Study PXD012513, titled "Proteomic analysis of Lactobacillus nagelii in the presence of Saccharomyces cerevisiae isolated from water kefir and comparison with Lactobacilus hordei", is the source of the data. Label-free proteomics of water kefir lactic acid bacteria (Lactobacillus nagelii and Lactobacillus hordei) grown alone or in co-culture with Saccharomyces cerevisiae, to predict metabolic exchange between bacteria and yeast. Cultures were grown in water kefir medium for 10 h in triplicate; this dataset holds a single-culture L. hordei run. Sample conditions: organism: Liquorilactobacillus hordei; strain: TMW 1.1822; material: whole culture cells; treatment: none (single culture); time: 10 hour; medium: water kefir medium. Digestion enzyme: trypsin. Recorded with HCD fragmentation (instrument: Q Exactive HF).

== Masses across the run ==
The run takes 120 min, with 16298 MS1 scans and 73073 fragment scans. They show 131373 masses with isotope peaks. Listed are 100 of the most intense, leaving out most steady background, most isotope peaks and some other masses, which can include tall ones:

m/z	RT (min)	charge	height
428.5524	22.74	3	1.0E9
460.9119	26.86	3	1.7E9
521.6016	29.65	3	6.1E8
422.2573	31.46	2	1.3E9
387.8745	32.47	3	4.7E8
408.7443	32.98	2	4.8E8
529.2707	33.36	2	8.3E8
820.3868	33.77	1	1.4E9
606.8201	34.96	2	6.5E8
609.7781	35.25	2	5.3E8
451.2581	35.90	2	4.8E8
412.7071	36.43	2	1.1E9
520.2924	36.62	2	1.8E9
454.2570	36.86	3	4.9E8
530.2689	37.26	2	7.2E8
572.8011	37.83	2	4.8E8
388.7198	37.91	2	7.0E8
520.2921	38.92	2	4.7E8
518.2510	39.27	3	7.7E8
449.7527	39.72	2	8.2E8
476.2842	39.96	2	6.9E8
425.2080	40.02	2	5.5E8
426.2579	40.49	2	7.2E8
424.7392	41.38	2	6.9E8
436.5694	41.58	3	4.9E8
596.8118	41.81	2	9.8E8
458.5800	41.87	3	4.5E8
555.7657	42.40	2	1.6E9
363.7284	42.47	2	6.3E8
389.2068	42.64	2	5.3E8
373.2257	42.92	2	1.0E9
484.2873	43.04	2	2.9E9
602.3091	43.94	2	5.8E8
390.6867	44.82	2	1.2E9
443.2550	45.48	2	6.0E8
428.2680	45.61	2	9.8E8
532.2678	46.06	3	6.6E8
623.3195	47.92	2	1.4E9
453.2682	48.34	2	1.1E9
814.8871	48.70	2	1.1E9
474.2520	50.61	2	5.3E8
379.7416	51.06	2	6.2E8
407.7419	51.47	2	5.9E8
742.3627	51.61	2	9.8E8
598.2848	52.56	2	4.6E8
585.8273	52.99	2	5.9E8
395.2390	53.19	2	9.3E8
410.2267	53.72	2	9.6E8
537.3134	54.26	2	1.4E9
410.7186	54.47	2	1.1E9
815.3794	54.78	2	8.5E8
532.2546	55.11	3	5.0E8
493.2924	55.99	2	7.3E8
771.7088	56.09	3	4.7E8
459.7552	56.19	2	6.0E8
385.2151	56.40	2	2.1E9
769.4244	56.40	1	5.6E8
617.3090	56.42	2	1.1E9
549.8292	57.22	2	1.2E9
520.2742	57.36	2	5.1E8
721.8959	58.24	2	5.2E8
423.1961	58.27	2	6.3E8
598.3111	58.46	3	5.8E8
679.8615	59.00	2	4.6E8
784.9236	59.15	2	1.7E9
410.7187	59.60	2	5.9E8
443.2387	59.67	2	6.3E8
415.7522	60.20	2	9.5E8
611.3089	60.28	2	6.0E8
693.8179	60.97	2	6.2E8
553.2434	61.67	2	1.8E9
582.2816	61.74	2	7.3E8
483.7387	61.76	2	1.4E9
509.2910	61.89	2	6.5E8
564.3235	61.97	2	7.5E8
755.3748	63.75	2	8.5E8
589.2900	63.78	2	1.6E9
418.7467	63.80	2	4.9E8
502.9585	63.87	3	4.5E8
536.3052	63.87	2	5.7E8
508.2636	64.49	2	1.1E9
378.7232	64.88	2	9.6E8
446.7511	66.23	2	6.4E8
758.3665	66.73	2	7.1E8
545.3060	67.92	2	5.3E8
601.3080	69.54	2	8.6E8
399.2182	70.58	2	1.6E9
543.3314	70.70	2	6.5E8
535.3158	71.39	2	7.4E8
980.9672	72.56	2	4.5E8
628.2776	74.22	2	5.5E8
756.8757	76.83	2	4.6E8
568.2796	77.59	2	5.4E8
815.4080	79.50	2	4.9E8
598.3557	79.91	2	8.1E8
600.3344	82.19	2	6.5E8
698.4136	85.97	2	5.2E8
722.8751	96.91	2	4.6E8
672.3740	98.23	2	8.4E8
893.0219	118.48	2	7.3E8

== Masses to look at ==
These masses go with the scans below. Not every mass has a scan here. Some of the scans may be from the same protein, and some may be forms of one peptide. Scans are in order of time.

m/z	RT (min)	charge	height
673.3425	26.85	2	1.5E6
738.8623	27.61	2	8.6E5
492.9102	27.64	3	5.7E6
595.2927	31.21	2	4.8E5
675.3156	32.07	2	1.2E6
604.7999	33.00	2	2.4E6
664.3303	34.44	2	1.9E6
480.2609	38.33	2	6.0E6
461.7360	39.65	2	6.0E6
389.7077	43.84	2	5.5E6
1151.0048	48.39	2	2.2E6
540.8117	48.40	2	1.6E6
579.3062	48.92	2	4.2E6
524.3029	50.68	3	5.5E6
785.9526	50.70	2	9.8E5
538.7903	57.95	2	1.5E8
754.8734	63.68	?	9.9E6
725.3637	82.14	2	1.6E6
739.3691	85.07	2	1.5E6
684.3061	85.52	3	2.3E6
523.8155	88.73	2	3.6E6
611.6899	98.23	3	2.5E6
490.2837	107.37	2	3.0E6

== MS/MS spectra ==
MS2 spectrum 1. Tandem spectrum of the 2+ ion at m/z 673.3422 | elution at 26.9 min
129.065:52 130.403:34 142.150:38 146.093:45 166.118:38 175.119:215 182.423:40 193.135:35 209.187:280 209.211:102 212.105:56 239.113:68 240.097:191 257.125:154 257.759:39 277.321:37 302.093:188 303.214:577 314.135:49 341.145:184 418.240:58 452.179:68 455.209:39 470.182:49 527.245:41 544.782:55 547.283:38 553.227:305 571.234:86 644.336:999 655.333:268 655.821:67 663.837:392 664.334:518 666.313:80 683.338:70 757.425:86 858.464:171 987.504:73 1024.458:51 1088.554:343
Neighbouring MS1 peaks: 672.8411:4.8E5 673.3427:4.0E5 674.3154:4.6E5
ID: QQTETIPEDKR at M+1
Confidence in the match: 0.99
Assignments:
129.065 52 ?
130.403 34 ?
142.150 38 ?
146.093 45 ?
166.118 38 ?
175.119 215 y1
182.423 40 ?
193.135 35 ?
209.187 280 ?
209.211 102 ?
212.105 56 ?
239.113 68 b2-H2O
240.097 191 b2-NH3
257.125 154 b2
257.759 39 ?
277.321 37 ?
302.093 188 ?
303.214 577 y2
314.135 49 ?
341.145 184 b3-NH3
418.240 58 y3
452.179 68 ?
455.209 39 ?
470.182 49 b4-NH3
527.245 41 ?
544.782 55 y9(2+)
547.283 38 y4
553.227 305 ?
571.234 86 b5-NH3
644.336 999 y5
655.333 268 ?
655.821 67 ?
663.837 392 precursor-H2O(2+)
664.334 518 precursor-NH3(2+)
666.313 80 ?
683.338 70 b6-H2O
757.425 86 y6
858.464 171 y7
987.504 73 y8
1024.458 51 b9-H2O
1088.554 343 y9

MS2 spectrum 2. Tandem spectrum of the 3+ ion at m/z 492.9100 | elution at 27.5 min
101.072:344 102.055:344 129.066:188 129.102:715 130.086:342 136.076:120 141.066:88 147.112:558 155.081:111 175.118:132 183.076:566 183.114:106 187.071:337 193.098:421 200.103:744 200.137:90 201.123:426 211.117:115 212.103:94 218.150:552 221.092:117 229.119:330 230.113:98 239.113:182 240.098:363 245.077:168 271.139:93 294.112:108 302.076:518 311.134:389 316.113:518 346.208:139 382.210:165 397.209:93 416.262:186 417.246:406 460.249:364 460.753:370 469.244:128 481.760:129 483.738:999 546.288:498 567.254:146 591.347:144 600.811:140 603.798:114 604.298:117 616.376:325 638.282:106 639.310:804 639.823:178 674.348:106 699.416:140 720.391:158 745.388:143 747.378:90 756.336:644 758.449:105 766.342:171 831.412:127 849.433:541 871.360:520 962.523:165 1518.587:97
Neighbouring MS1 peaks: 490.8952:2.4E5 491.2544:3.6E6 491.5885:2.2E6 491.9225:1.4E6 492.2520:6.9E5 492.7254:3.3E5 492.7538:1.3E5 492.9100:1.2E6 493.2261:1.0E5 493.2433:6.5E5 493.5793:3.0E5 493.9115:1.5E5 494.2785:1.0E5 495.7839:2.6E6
ID: AQADEIEENTTKK
Confidence in the match: 0.99
Assignments:
101.072 344 Imm-Q
102.055 344 Imm-E
129.066 188 ?
129.102 715 y1-H2O
130.086 342 y1-NH3
136.076 120 ?
141.066 88 ?
147.112 558 y1
155.081 111 ?
175.118 132 ?
183.076 566 b2-NH3
183.114 106 ?
187.071 337 ?
193.098 421 ?
200.103 744 b2
200.137 90 ?
201.123 426 ?
211.117 115 ?
212.103 94 ?
218.150 552 ?
221.092 117 ?
229.119 330 ?
230.113 98 ?
239.113 182 ?
240.098 363 ?
245.077 168 ?
271.139 93 b3
294.112 108 ?
302.076 518 ?
311.134 389 ?
316.113 518 int ADE
346.208 139 ?
382.210 165 ?
397.209 93 ?
416.262 186 ?
417.246 406 ?
460.249 364 ?
460.753 370 ?
469.244 128 ?
481.760 129 y8(2+)
483.738 999 ?
546.288 498 y9(2+)
567.254 146 ?
591.347 144 y5
600.811 140 ?
603.798 114 y10(2+)
604.298 117 y10(2+) iso1
616.376 325 ?
638.282 106 ?
639.310 804 y11(2+)
639.823 178 ?
674.348 106 ?
699.416 140 ?
720.391 158 y6
745.388 143 ?
747.378 90 ?
756.336 644 ?
758.449 105 ?
766.342 171 ?
831.412 127 y7-H2O
849.433 541 y7
871.360 520 ?
962.523 165 y8
1518.587 97 ?

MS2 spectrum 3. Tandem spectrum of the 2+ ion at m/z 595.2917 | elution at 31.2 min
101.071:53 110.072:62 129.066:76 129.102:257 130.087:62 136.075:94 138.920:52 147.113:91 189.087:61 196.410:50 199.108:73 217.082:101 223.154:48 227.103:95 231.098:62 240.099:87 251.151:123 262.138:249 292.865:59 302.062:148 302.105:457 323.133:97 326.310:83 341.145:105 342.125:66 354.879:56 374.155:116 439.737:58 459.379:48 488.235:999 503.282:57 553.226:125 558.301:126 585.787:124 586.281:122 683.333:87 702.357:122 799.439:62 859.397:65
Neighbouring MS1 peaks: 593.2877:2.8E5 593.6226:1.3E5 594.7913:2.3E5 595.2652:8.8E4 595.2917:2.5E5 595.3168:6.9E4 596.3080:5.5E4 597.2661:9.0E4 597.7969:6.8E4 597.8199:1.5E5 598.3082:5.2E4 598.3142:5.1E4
ID: QQTETIPEDK at M+1
Confidence in the match: 0.85
Assignments:
101.071 53 a1
110.072 62 ?
129.066 76 ?
129.102 257 y1-H2O
130.087 62 y1-NH3
136.075 94 ?
138.920 52 ?
147.113 91 y1
189.087 61 ?
196.410 50 ?
199.108 73 int PE-CO
217.082 101 ?
223.154 48 ?
227.103 95 int PE
231.098 62 int TE
240.099 87 b2-NH3
251.151 123 ?
262.138 249 y2
292.865 59 ?
302.062 148 ?
302.105 457 ?
323.133 97 ?
326.310 83 ?
341.145 105 b3-NH3
342.125 66 ?
354.879 56 ?
374.155 116 y3-NH3
439.737 58 ?
459.379 48 ?
488.235 999 y4
503.282 57 ?
553.226 125 ?
558.301 126 ?
585.787 124 precursor-H2O(2+)
586.281 122 precursor-NH3(2+)
683.333 87 b6-H2O
702.357 122 y6
799.439 62 ?
859.397 65 ?

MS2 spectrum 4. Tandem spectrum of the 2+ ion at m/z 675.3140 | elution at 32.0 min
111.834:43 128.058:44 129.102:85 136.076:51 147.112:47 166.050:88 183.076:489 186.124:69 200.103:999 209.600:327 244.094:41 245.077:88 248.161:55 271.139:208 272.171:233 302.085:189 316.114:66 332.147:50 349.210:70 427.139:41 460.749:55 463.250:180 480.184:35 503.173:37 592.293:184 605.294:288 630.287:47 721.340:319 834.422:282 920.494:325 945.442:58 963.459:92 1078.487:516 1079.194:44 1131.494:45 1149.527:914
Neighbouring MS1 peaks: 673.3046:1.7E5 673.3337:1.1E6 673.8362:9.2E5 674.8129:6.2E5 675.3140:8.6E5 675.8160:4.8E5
ID: AQADEIEENTTK at M+1
Confidence in the match: 0.99
Assignments:
111.834 43 ?
128.058 44 ?
129.102 85 y1-H2O
136.076 51 ?
147.112 47 y1
166.050 88 ?
183.076 489 b2-NH3
186.124 69 ?
200.103 999 b2
209.600 327 ?
244.094 41 int EN
245.077 88 int DE
248.161 55 y2
271.139 208 b3
272.171 233 ?
302.085 189 ?
316.114 66 int ADE
332.147 50 ?
349.210 70 y3
427.139 41 ?
460.749 55 ?
463.250 180 y4
480.184 35 ?
503.173 37 ?
592.293 184 y5
605.294 288 ?
630.287 47 y11-H2O(2+)
721.340 319 y6
834.422 282 y7
920.494 325 ?
945.442 58 y8-H2O
963.459 92 y8
1078.487 516 y9
1079.194 44 ?
1131.494 45 ?
1149.527 914 y10

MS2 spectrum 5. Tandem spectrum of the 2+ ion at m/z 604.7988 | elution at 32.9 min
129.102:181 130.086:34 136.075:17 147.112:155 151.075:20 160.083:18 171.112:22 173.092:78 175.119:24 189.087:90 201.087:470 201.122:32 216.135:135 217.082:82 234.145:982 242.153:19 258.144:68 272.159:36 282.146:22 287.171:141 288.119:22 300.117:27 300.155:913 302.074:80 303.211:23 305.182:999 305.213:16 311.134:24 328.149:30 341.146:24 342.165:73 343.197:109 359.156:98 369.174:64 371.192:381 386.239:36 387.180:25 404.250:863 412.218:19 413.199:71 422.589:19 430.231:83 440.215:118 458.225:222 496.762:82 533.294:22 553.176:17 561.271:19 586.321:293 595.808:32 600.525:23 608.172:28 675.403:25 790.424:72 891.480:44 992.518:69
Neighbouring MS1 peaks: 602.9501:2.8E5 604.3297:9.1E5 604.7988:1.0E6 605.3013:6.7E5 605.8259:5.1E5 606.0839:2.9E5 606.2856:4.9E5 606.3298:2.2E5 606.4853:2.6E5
ID: SETTDQMLKR
Confidence in the match: 0.75
Assignments:
129.102 181 ?
130.086 34 ?
136.075 17 ?
147.112 155 ?
151.075 20 ?
160.083 18 ?
171.112 22 ?
173.092 78 ?
175.119 24 y1
189.087 90 a2
201.087 470 ?
201.122 32 ?
216.135 135 ?
217.082 82 b2
234.145 982 ?
242.153 19 ?
258.144 68 ?
272.159 36 ?
282.146 22 ?
287.171 141 ?
288.119 22 ?
300.117 27 b3-H2O
300.155 913 ?
302.074 80 ?
303.211 23 y2
305.182 999 ?
305.213 16 ?
311.134 24 ?
328.149 30 ?
341.146 24 ?
342.165 73 ?
343.197 109 ?
359.156 98 ?
369.174 64 ?
371.192 381 ?
386.239 36 ?
387.180 25 ?
404.250 863 ?
412.218 19 ?
413.199 71 ?
422.589 19 ?
430.231 83 ?
440.215 118 ?
458.225 222 ?
496.762 82 y8(2+)
533.294 22 ?
553.176 17 ?
561.271 19 ?
586.321 293 ?
595.808 32 ?
600.525 23 ?
608.172 28 ?
675.403 25 y5
790.424 72 y6
891.480 44 y7
992.518 69 y8

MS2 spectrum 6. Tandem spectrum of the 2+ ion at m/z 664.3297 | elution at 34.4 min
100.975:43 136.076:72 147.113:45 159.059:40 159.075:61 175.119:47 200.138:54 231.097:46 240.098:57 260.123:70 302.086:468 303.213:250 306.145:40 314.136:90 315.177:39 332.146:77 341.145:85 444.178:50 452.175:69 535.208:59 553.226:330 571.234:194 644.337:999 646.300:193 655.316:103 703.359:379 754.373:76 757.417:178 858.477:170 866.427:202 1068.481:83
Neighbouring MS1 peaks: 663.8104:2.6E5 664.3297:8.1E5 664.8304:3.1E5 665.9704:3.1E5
ID: (pyro)-QQTETIPEDKR
Confidence in the match: 0.99
Assignments:
100.975 43 ?
136.076 72 ?
147.113 45 ?
159.059 40 ?
159.075 61 ?
175.119 47 y1
200.138 54 ?
231.097 46 int TE
240.098 57 b2
260.123 70 ?
302.086 468 ?
303.213 250 y2
306.145 40 ?
314.136 90 int TET-H2O
315.177 39 ?
332.146 77 int TET
341.145 85 b3
444.178 50 ?
452.175 69 b4-H2O
535.208 59 ?
553.226 330 b5-H2O
571.234 194 b5
644.337 999 y5
646.300 193 ?
655.316 103 precursor-H2O(2+)
703.359 379 ?
754.373 76 ?
757.417 178 y6
858.477 170 y7
866.427 202 ?
1068.481 83 ?

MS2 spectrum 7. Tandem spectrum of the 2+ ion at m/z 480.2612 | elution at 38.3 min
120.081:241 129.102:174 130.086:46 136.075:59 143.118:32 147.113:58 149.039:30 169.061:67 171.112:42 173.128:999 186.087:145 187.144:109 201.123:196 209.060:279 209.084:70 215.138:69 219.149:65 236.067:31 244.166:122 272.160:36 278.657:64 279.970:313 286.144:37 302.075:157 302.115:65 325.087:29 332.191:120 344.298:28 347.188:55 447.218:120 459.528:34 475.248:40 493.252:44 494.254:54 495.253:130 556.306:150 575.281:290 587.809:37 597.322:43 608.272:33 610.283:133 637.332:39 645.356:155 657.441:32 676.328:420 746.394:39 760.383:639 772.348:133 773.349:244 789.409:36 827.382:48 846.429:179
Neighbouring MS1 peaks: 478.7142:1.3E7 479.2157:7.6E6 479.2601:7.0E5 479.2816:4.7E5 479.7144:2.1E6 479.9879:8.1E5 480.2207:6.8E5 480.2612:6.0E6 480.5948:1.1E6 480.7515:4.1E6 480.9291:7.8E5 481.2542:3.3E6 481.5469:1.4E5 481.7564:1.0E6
ID: IGITGAN(deam)GAGK
Confidence in the match: 0.99
Assignments:
120.081 241 ?
129.102 174 y1-H2O
130.086 46 y1-NH3
136.075 59 ?
143.118 32 a2
147.113 58 y1
149.039 30 ?
169.061 67 ?
171.112 42 b2
173.128 999 ?
186.087 145 ?
187.144 109 ?
201.123 196 ?
209.060 279 ?
209.084 70 ?
215.138 69 ?
219.149 65 ?
236.067 31 ?
244.166 122 ?
272.160 36 ?
278.657 64 ?
279.970 313 ?
286.144 37 ?
302.075 157 ?
302.115 65 ?
325.087 29 ?
332.191 120 y4
344.298 28 ?
347.188 55 ?
447.218 120 y5
459.528 34 ?
475.248 40 ?
493.252 44 ?
494.254 54 ?
495.253 130 ?
556.306 150 ?
575.281 290 y7
587.809 37 ?
597.322 43 ?
608.272 33 ?
610.283 133 ?
637.332 39 ?
645.356 155 ?
657.441 32 ?
676.328 420 y8
746.394 39 ?
760.383 639 ?
772.348 133 ?
773.349 244 ?
789.409 36 y9
827.382 48 ?
846.429 179 y10

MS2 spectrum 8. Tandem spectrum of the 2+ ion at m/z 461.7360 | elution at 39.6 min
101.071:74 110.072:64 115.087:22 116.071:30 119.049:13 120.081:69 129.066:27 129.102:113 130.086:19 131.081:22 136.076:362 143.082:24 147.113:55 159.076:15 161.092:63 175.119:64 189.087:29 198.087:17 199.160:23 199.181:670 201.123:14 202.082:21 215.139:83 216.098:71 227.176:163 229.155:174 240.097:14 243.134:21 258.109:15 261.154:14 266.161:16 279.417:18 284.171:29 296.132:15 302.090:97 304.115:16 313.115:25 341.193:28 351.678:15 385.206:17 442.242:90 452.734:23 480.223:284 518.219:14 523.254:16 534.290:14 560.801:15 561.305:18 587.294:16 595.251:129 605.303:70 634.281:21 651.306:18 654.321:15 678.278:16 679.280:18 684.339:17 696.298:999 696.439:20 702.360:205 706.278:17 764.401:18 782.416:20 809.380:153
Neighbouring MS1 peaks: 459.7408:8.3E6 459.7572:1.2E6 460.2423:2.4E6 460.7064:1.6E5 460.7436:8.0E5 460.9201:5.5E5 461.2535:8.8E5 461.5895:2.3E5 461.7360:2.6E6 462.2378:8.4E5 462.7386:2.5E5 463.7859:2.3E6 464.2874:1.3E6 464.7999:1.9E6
ID: IITDSMSR
Confidence in the match: 0.99
Assignments:
101.071 74 ?
110.072 64 ?
115.087 22 ?
116.071 30 ?
119.049 13 ?
120.081 69 ?
129.066 27 ?
129.102 113 ?
130.086 19 ?
131.081 22 ?
136.076 362 ?
143.082 24 ?
147.113 55 ?
159.076 15 ?
161.092 63 ?
175.119 64 y1
189.087 29 ?
198.087 17 ?
199.160 23 ?
199.181 670 a2
201.123 14 ?
202.082 21 ?
215.139 83 int IT
216.098 71 ?
227.176 163 b2
229.155 174 ?
240.097 14 ?
243.134 21 ?
258.109 15 ?
261.154 14 ?
266.161 16 ?
279.417 18 ?
284.171 29 ?
296.132 15 ?
302.090 97 ?
304.115 16 int TDS
313.115 25 ?
341.193 28 ?
351.678 15 ?
385.206 17 ?
442.242 90 ?
452.734 23 precursor-H2O(2+)
480.223 284 y4
518.219 14 ?
523.254 16 ?
534.290 14 ?
560.801 15 ?
561.305 18 ?
587.294 16 ?
595.251 129 y5
605.303 70 ?
634.281 21 ?
651.306 18 ?
654.321 15 ?
678.278 16 ?
679.280 18 ?
684.339 17 ?
696.298 999 y6
696.439 20 ?
702.360 205 ?
706.278 17 ?
764.401 18 ?
782.416 20 ?
809.380 153 y7

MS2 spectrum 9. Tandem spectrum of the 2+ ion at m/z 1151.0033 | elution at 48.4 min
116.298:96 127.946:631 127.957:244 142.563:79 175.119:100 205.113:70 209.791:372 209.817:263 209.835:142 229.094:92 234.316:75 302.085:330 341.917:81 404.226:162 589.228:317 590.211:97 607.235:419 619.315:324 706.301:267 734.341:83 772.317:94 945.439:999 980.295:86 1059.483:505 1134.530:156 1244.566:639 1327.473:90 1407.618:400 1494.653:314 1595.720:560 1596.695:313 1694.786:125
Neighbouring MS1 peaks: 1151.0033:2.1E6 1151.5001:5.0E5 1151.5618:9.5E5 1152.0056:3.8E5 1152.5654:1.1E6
ID: EYENAVTSYGQNPNDSQTQR
Confidence in the match: 0.99
Assignments:
116.298 96 ?
127.946 631 ?
127.957 244 ?
142.563 79 ?
175.119 100 y1
205.113 70 ?
209.791 372 ?
209.817 263 ?
209.835 142 ?
229.094 92 ?
234.316 75 ?
302.085 330 ?
341.917 81 ?
404.226 162 y3
589.228 317 b5-H2O
590.211 97 b5-NH3
607.235 419 b5
619.315 324 y5
706.301 267 b6
734.341 83 y6
772.317 94 ?
945.439 999 y8
980.295 86 ?
1059.483 505 y9
1134.530 156 ?
1244.566 639 y11
1327.473 90 ?
1407.618 400 y12
1494.653 314 y13
1595.720 560 y14
1596.695 313 ?
1694.786 125 y15

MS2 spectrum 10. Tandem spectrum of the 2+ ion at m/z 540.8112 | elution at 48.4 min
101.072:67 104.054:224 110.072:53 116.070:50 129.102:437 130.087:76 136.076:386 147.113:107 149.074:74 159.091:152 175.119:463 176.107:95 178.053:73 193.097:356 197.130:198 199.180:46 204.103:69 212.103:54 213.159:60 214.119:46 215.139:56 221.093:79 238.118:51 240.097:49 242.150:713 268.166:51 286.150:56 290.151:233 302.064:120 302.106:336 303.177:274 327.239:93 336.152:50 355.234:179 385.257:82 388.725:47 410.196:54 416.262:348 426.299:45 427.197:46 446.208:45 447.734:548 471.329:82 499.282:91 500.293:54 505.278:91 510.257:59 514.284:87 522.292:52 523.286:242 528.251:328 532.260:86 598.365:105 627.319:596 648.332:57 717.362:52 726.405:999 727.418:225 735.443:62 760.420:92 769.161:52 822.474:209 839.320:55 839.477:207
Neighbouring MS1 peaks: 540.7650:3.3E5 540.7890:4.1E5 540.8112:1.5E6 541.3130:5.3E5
ID: GALLVVTHDR
Confidence in the match: 0.99
Assignments:
101.072 67 a2
104.054 224 ?
110.072 53 Imm-H
116.070 50 ?
129.102 437 ?
130.087 76 ?
136.076 386 ?
147.113 107 ?
149.074 74 ?
159.091 152 ?
175.119 463 y1
176.107 95 ?
178.053 73 ?
193.097 356 ?
197.130 198 ?
199.180 46 ?
204.103 69 ?
212.103 54 ?
213.159 60 ?
214.119 46 ?
215.139 56 ?
221.093 79 ?
238.118 51 ?
240.097 49 ?
242.150 713 b3
268.166 51 ?
286.150 56 ?
290.151 233 y2
302.064 120 ?
302.106 336 ?
303.177 274 ?
327.239 93 a4
336.152 50 ?
355.234 179 b4
385.257 82 ?
388.725 47 ?
410.196 54 ?
416.262 348 ?
426.299 45 ?
427.197 46 ?
446.208 45 ?
447.734 548 ?
471.329 82 ?
499.282 91 ?
500.293 54 ?
505.278 91 ?
510.257 59 ?
514.284 87 ?
522.292 52 ?
523.286 242 ?
528.251 328 y4
532.260 86 ?
598.365 105 ?
627.319 596 y5
648.332 57 ?
717.362 52 ?
726.405 999 ?
727.418 225 ?
735.443 62 ?
760.420 92 ?
769.161 52 ?
822.474 209 ?
839.320 55 ?
839.477 207 y7

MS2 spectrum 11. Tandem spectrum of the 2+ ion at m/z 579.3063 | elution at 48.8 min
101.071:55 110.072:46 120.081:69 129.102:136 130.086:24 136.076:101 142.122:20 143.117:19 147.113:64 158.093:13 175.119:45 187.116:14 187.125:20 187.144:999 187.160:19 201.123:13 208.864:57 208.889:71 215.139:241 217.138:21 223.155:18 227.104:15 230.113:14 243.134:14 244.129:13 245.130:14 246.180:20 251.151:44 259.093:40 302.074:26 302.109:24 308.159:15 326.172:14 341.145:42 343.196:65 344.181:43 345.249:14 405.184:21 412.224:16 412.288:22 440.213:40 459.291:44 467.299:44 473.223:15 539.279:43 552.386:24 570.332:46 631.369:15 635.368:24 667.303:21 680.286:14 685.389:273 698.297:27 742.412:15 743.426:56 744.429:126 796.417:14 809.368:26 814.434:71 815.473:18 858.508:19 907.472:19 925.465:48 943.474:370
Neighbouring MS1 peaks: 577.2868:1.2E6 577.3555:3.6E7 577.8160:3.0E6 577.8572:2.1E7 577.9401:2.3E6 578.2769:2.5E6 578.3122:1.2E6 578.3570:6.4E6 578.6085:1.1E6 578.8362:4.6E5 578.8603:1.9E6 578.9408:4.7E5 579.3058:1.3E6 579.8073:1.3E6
ID: TIEEPENVVK
Confidence in the match: 0.99
Assignments:
101.071 55 ?
110.072 46 ?
120.081 69 ?
129.102 136 y1-H2O
130.086 24 y1-NH3
136.076 101 ?
142.122 20 ?
143.117 19 ?
147.113 64 y1
158.093 13 ?
175.119 45 ?
187.116 14 ?
187.125 20 ?
187.144 999 a2
187.160 19 ?
201.123 13 ?
208.864 57 ?
208.889 71 ?
215.139 241 b2
217.138 21 ?
223.155 18 ?
227.104 15 int EP
230.113 14 ?
243.134 14 int IE
244.129 13 ?
245.130 14 ?
246.180 20 y2
251.151 44 ?
259.093 40 int EE
302.074 26 ?
302.109 24 ?
308.159 15 ?
326.172 14 b3-H2O
341.145 42 int PEN
343.196 65 y6(2+)
344.181 43 b3
345.249 14 y3
405.184 21 ?
412.224 16 ?
412.288 22 ?
440.213 40 int PENV
459.291 44 y4
467.299 44 ?
473.223 15 b4
539.279 43 int PENVV
552.386 24 ?
570.332 46 y5-H2O
631.369 15 ?
635.368 24 ?
667.303 21 ?
680.286 14 ?
685.389 273 y6
698.297 27 ?
742.412 15 ?
743.426 56 ?
744.429 126 ?
796.417 14 y7-H2O
809.368 26 ?
814.434 71 y7
815.473 18 ?
858.508 19 ?
907.472 19 ?
925.465 48 y8-H2O
943.474 370 y8

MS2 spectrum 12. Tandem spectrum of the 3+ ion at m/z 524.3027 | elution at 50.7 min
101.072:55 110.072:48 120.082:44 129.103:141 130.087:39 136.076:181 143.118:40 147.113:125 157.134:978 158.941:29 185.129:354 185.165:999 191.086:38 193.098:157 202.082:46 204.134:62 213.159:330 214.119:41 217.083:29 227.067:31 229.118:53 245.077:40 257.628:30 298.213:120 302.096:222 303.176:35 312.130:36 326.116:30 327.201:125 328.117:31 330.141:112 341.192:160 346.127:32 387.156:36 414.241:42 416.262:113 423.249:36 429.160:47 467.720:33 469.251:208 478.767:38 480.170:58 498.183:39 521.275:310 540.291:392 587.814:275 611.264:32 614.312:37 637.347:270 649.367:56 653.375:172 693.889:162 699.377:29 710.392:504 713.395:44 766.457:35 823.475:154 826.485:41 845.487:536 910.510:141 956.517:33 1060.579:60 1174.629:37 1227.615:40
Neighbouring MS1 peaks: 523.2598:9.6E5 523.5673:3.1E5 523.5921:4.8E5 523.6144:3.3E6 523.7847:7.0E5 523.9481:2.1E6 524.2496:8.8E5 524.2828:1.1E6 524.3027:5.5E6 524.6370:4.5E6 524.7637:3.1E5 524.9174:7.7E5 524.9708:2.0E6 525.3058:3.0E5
ID: AILVNSQPVKPNYK
Confidence in the match: 0.99
Assignments:
101.072 55 Imm-Q
110.072 48 ?
120.082 44 ?
129.103 141 y1-H2O
130.087 39 y1-NH3
136.076 181 Imm-Y
143.118 40 ?
147.113 125 y1
157.134 978 a2
158.941 29 ?
185.129 354 b2
185.165 999 ?
191.086 38 ?
193.098 157 ?
202.082 46 int NS
204.134 62 ?
213.159 330 ?
214.119 41 int VN
217.083 29 ?
227.067 31 ?
229.118 53 ?
245.077 40 ?
257.628 30 ?
298.213 120 b3
302.096 222 ?
303.176 35 ?
312.130 36 int NSQ-H2O
326.116 30 ?
327.201 125 int LVN
328.117 31 ?
330.141 112 int NSQ
341.192 160 ?
346.127 32 ?
387.156 36 ?
414.241 42 ?
416.262 113 ?
423.249 36 y7(2+)
429.160 47 ?
467.720 33 ?
469.251 208 ?
478.767 38 y8-NH3(2+)
480.170 58 ?
498.183 39 ?
521.275 310 y4
540.291 392 ?
587.814 275 y10(2+)
611.264 32 ?
614.312 37 ?
637.347 270 y11(2+)
649.367 56 y5
653.375 172 ?
693.889 162 y12(2+)
699.377 29 ?
710.392 504 ?
713.395 44 ?
766.457 35 ?
823.475 154 b8
826.485 41 ?
845.487 536 y7
910.510 141 ?
956.517 33 y8-NH3
1060.579 60 y9
1174.629 37 y10
1227.615 40 ?
Another precursor seems to contribute: IVEDTTSIGIAGAHGK, charge 3, m/z 523.61; its peaks: 204.134 [y2] | 213.159 [b2] | 341.192 [y3] | 469.251 [y5] | 540.291 [y6] | 653.375 [y7] | 710.392 [y8] | 910.510 [y10]

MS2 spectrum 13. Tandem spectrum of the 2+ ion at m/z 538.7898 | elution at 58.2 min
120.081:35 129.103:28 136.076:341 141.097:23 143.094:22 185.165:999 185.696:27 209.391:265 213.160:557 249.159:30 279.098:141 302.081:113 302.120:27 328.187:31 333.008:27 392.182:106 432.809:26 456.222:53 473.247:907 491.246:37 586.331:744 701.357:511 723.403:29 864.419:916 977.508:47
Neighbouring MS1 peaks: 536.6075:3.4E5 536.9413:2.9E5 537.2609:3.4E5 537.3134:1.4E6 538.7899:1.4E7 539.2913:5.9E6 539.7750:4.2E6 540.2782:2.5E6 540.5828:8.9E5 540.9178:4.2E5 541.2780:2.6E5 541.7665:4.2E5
ID: unknown

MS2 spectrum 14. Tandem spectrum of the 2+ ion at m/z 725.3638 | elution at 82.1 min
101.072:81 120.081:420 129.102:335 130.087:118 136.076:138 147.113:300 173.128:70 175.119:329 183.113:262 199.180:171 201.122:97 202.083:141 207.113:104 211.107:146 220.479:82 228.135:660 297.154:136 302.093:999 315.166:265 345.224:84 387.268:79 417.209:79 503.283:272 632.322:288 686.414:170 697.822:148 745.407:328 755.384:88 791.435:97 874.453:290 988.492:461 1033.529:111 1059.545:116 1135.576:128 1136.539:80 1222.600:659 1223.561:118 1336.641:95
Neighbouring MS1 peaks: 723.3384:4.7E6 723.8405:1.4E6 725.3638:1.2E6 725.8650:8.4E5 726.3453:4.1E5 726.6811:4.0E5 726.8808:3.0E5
ID: INSFNELEENLK
Confidence in the match: 0.99
Assignments:
101.072 81 ?
120.081 420 Imm-F
129.102 335 y1-H2O
130.087 118 y1-NH3
136.076 138 ?
147.113 300 y1
173.128 70 ?
175.119 329 ?
183.113 262 ?
199.180 171 ?
201.122 97 ?
202.083 141 int NS
207.113 104 ?
211.107 146 b2-NH3
220.479 82 ?
228.135 660 b2
297.154 136 b3-H2O
302.093 999 ?
315.166 265 b3
345.224 84 ?
387.268 79 ?
417.209 79 ?
503.283 272 y4
632.322 288 y5
686.414 170 ?
697.822 148 ?
745.407 328 y6
755.384 88 ?
791.435 97 ?
874.453 290 y7
988.492 461 y8
1033.529 111 ?
1059.545 116 ?
1135.576 128 ?
1136.539 80 ?
1222.600 659 y10
1223.561 118 ?
1336.641 95 y11

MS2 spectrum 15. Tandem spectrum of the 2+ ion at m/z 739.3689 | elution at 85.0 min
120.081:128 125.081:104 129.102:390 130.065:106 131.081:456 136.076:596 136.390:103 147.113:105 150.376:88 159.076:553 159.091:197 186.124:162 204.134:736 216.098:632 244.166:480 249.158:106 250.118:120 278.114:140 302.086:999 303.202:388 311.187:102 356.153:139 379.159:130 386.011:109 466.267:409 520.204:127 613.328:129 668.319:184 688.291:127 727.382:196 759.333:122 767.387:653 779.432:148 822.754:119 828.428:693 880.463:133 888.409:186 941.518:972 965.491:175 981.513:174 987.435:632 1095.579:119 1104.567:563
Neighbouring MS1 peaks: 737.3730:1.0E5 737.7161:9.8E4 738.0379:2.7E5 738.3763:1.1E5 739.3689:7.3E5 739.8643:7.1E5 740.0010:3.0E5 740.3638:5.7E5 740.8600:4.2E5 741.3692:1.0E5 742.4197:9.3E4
ID: SATNYLTNFYVGK
Confidence in the match: 0.99
Assignments:
120.081 128 Imm-F
125.081 104 ?
129.102 390 y1-H2O
130.065 106 ?
131.081 456 a2
136.076 596 Imm-Y
136.390 103 ?
147.113 105 y1
150.376 88 ?
159.076 553 b2
159.091 197 ?
186.124 162 y2-H2O
204.134 736 y2
216.098 632 int TN
244.166 480 ?
249.158 106 ?
250.118 120 int NY-CO
278.114 140 int NY
302.086 999 ?
303.202 388 y3
311.187 102 ?
356.153 139 b4-H2O
379.159 130 int TNY
386.011 109 ?
466.267 409 y4
520.204 127 b5-NH3
613.328 129 y5
668.319 184 ?
688.291 127 ?
727.382 196 y6
759.333 122 ?
767.387 653 ?
779.432 148 ?
822.754 119 ?
828.428 693 y7
880.463 133 ?
888.409 186 ?
941.518 972 y8
965.491 175 ?
981.513 174 ?
987.435 632 ?
1095.579 119 ?
1104.567 563 y9

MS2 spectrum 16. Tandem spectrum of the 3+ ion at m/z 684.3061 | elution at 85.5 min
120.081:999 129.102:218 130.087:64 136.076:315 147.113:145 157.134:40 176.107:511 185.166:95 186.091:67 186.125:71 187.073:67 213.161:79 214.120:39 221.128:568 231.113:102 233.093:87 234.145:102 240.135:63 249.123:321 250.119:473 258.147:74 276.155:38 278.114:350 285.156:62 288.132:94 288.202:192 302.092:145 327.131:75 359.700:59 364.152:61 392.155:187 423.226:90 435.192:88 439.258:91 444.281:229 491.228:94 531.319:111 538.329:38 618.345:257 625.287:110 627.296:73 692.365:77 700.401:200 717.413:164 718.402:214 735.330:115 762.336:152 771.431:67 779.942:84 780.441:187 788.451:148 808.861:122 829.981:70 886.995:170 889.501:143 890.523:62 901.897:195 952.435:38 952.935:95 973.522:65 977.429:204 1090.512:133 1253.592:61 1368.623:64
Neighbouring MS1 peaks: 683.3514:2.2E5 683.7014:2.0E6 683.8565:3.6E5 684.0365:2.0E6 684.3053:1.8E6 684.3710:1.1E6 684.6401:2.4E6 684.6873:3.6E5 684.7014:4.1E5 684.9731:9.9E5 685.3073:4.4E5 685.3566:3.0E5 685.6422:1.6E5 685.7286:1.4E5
ID: FTGEFTDYLSQHSDFEK
Confidence in the match: 0.99
Assignments:
120.081 999 Imm-F
129.102 218 y1-H2O
130.087 64 y1-NH3
136.076 315 Imm-Y
147.113 145 y1
157.134 40 ?
176.107 511 ?
185.166 95 ?
186.091 67 ?
186.125 71 ?
187.073 67 int GE
213.161 79 ?
214.120 39 ?
221.128 568 a2
231.113 102 b2-H2O
233.093 87 ?
234.145 102 ?
240.135 63 ?
249.123 321 b2
250.119 473 ?
258.147 74 y2-H2O
276.155 38 y2
278.114 350 ?
285.156 62 ?
288.132 94 b3-H2O
288.202 192 ?
302.092 145 ?
327.131 75 ?
359.700 59 ?
364.152 61 int FTD
392.155 187 ?
423.226 90 y3
435.192 88 b4
439.258 91 ?
444.281 229 ?
491.228 94 ?
531.319 111 ?
538.329 38 ?
618.345 257 ?
625.287 110 y5
627.296 73 y10(2+)
692.365 77 ?
700.401 200 ?
717.413 164 ?
718.402 214 ?
735.330 115 y12(2+)
762.336 152 y6
771.431 67 ?
779.942 84 ?
780.441 187 ?
788.451 148 ?
808.861 122 y13(2+)
829.981 70 ?
886.995 170 ?
889.501 143 ?
890.523 62 ?
901.897 195 y15(2+)
952.435 38 y16(2+)
952.935 95 ?
973.522 65 ?
977.429 204 y8
1090.512 133 y9
1253.592 61 y10
1368.623 64 y11

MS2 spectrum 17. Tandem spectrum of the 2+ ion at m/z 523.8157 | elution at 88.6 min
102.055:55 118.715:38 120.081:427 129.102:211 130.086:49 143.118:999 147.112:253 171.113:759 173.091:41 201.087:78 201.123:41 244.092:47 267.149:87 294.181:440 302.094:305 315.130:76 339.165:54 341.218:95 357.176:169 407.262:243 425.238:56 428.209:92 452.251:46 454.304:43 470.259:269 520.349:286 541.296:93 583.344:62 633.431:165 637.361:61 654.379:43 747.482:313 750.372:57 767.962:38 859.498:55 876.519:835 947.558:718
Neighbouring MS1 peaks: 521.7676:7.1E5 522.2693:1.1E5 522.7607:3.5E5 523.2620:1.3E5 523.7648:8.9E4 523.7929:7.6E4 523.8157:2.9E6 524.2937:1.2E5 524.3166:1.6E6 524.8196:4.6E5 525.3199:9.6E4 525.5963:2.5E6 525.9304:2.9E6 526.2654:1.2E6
ID: VAENLLIFK
Confidence in the match: 0.99
Assignments:
102.055 55 Imm-E
118.715 38 ?
120.081 427 Imm-F
129.102 211 y1-H2O
130.086 49 y1-NH3
143.118 999 a2
147.112 253 y1
171.113 759 b2
173.091 41 int AE-CO
201.087 78 int AE
201.123 41 ?
244.092 47 int EN
267.149 87 ?
294.181 440 y2
302.094 305 ?
315.130 76 int AEN
339.165 54 int ENL-H2O
341.218 95 int NLL
357.176 169 int ENL
407.262 243 y3
425.238 56 ?
428.209 92 ?
452.251 46 ?
454.304 43 int NLLI
470.259 269 int ENLL
520.349 286 y4
541.296 93 ?
583.344 62 ?
633.431 165 y5
637.361 61 ?
654.379 43 ?
747.482 313 y6
750.372 57 ?
767.962 38 ?
859.498 55 y7-NH3
876.519 835 y7
947.558 718 y8

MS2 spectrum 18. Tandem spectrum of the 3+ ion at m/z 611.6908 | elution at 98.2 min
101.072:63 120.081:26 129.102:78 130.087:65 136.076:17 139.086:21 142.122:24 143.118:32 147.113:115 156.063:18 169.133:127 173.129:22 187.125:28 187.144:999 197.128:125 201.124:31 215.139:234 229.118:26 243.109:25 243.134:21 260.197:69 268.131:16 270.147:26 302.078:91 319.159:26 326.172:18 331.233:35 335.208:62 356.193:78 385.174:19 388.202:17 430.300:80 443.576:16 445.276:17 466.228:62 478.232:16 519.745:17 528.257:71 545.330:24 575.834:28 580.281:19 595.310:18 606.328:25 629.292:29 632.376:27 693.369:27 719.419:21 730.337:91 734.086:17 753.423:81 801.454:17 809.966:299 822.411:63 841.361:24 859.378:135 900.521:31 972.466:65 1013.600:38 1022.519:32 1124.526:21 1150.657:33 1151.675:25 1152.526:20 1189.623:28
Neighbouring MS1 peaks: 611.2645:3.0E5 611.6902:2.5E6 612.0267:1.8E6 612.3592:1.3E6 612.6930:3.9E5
ID: TILNQLHLNQLDVAIK
Confidence in the match: 0.99
Assignments:
101.072 63 Imm-Q
120.081 26 ?
129.102 78 y1-H2O
130.087 65 y1-NH3
136.076 17 ?
139.086 21 ?
142.122 24 ?
143.118 32 ?
147.113 115 y1
156.063 18 ?
169.133 127 ?
173.129 22 ?
187.125 28 ?
187.144 999 a2
197.128 125 b2-H2O
201.124 31 int LD-CO
215.139 234 b2
229.118 26 int LD
243.109 25 int NQ
243.134 21 ?
260.197 69 y2
268.131 16 ?
270.147 26 ?
302.078 91 ?
319.159 26 ?
326.172 18 ?
331.233 35 y3
335.208 62 ?
356.193 78 int LNQ
385.174 19 ?
388.202 17 ?
430.300 80 y4
443.576 16 ?
445.276 17 ?
466.228 62 ?
478.232 16 ?
519.745 17 ?
528.257 71 ?
545.330 24 y5
575.834 28 y10(2+)
580.281 19 ?
595.310 18 ?
606.328 25 ?
629.292 29 ?
632.376 27 y11(2+)
693.369 27 b12-H2O(2+)
719.419 21 ?
730.337 91 ?
734.086 17 ?
753.423 81 y13(2+)
801.454 17 y14-NH3(2+)
809.966 299 y14(2+)
822.411 63 ?
841.361 24 ?
859.378 135 ?
900.521 31 y8
972.466 65 ?
1013.600 38 y9
1022.519 32 ?
1124.526 21 ?
1150.657 33 y10
1151.675 25 ?
1152.526 20 ?
1189.623 28 ?

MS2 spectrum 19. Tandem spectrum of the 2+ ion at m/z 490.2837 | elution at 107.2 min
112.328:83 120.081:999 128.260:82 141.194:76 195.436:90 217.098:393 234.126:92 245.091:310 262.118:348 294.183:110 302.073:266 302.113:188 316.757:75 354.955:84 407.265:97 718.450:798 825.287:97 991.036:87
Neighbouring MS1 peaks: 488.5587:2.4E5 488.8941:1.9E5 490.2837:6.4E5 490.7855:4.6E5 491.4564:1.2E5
ID: FNPLTLFK
Confidence in the match: 0.90
Assignments:
112.328 83 ?
120.081 999 Imm-F
128.260 82 ?
141.194 76 ?
195.436 90 ?
217.098 393 ?
234.126 92 a2
245.091 310 b2-NH3
262.118 348 b2
294.183 110 y2
302.073 266 ?
302.113 188 ?
316.757 75 ?
354.955 84 ?
407.265 97 y3
718.450 798 y6
825.287 97 ?
991.036 87 ?

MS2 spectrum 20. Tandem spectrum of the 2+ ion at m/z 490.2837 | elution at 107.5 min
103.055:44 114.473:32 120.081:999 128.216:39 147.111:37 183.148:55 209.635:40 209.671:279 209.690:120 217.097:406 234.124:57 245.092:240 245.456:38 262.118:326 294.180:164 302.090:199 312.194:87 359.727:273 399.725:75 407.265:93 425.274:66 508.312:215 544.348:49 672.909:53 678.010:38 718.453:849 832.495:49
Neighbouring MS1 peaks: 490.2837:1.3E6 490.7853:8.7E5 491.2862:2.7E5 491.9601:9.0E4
Same precursor as scan 19 and at about the same time. Shared peaks include that scan's b2, y2, y3 and y6.
ID: FNPLTLFK
Confidence in the match: 0.99
Assignments:
103.055 44 ?
114.473 32 ?
120.081 999 Imm-F
128.216 39 ?
147.111 37 y1
183.148 55 ?
209.635 40 ?
209.671 279 ?
209.690 120 ?
217.097 406 ?
234.124 57 a2
245.092 240 b2-NH3
245.456 38 ?
262.118 326 b2
294.180 164 y2
302.090 199 ?
312.194 87 ?
359.727 273 y6(2+)
399.725 75 ?
407.265 93 y3
425.274 66 int PLTL
508.312 215 y4
544.348 49 ?
672.909 53 ?
678.010 38 ?
718.453 849 y6
832.495 49 y7

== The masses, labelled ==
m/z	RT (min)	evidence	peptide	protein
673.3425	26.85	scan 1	QQTETIPEDKR at M+1	ABC transporter ATP-binding protein (A0A3Q8CXK8)
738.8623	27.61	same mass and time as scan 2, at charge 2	AQADEIEENTTKK	ABC transporter ATP-binding protein (A0A3Q8CXK8)
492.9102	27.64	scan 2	AQADEIEENTTKK	ABC transporter ATP-binding protein (A0A3Q8CXK8)
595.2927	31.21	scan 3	QQTETIPEDK at M+1	ABC transporter ATP-binding protein (A0A3Q8CXK8)
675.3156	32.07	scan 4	AQADEIEENTTK at M+1	ABC transporter ATP-binding protein (A0A3Q8CXK8)
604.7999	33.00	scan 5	SETTDQMLKR (uncertain)	Uncharacterized protein (A0A3Q8CSI4), if the peptide is right
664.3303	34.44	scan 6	(pyro)-QQTETIPEDKR	ABC transporter ATP-binding protein (A0A3Q8CXK8)
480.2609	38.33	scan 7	IGITGAN(deam)GAGK	ABC transporter ATP-binding protein (A0A3Q8CXK8)
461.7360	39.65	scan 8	IITDSMSR	Uncharacterized protein (A0A3Q8CSI4)
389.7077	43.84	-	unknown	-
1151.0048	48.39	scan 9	EYENAVTSYGQNPNDSQTQR	ABC transporter ATP-binding protein (A0A3Q8CXK8)
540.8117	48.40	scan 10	GALLVVTHDR	ABC transporter ATP-binding protein (A0A3Q8CXK8)
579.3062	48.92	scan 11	TIEEPENVVK	Uncharacterized protein (A0A3Q8CSI4)
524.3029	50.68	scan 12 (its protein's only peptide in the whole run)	AILVNSQPVKPNYK	Pseudouridine synthase (A0A3Q8CET2) (rests on one peptide)
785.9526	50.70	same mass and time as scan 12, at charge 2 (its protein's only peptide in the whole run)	AILVNSQPVKPNYK	Pseudouridine synthase (A0A3Q8CET2) (rests on one peptide)
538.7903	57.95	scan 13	unknown	-
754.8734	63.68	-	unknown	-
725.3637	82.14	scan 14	INSFNELEENLK	ABC transporter ATP-binding protein (A0A3Q8CXK8)
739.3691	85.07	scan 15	SATNYLTNFYVGK	DUF4828 domain-containing protein (A0A3Q8CJQ6)
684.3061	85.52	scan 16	FTGEFTDYLSQHSDFEK	ABC transporter ATP-binding protein (A0A3Q8CXK8)
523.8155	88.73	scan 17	VAENLLIFK	ABC transporter ATP-binding protein (A0A3Q8CXK8)
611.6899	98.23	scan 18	TILNQLHLNQLDVAIK	ABC transporter ATP-binding protein (A0A3Q8CXK8)
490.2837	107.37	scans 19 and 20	FNPLTLFK	DUF4828 domain-containing protein (A0A3Q8CJQ6)

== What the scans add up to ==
- Scans 1, 2, 3, 4, 6, 7, 9, 10, 14, 16, 17 and 18: 11 peptides of ABC transporter ATP-binding protein (BSQ49_06340, A0A3Q8CXK8, Liquorilactobacillus hordei). These scans cover residues 100-119, 142-157, 206-215, 287-298, 348-358, 389-399, 504-512, 520-536 and 546-558 of its 631 residues.
- Scans 8 and 11: 2 peptides of Uncharacterized protein (BSQ49_03425, A0A3Q8CSI4, Liquorilactobacillus hordei). These scans cover residues 64-71 and 75-84 of its 138 residues. Scan 5 may belong here too.
- Scans 15, 19 and 20: 2 peptides of DUF4828 domain-containing protein (BSQ49_02170, A0A3Q8CJQ6, Liquorilactobacillus hordei). These scans cover residues 17-24 and 27-39 of its 118 residues.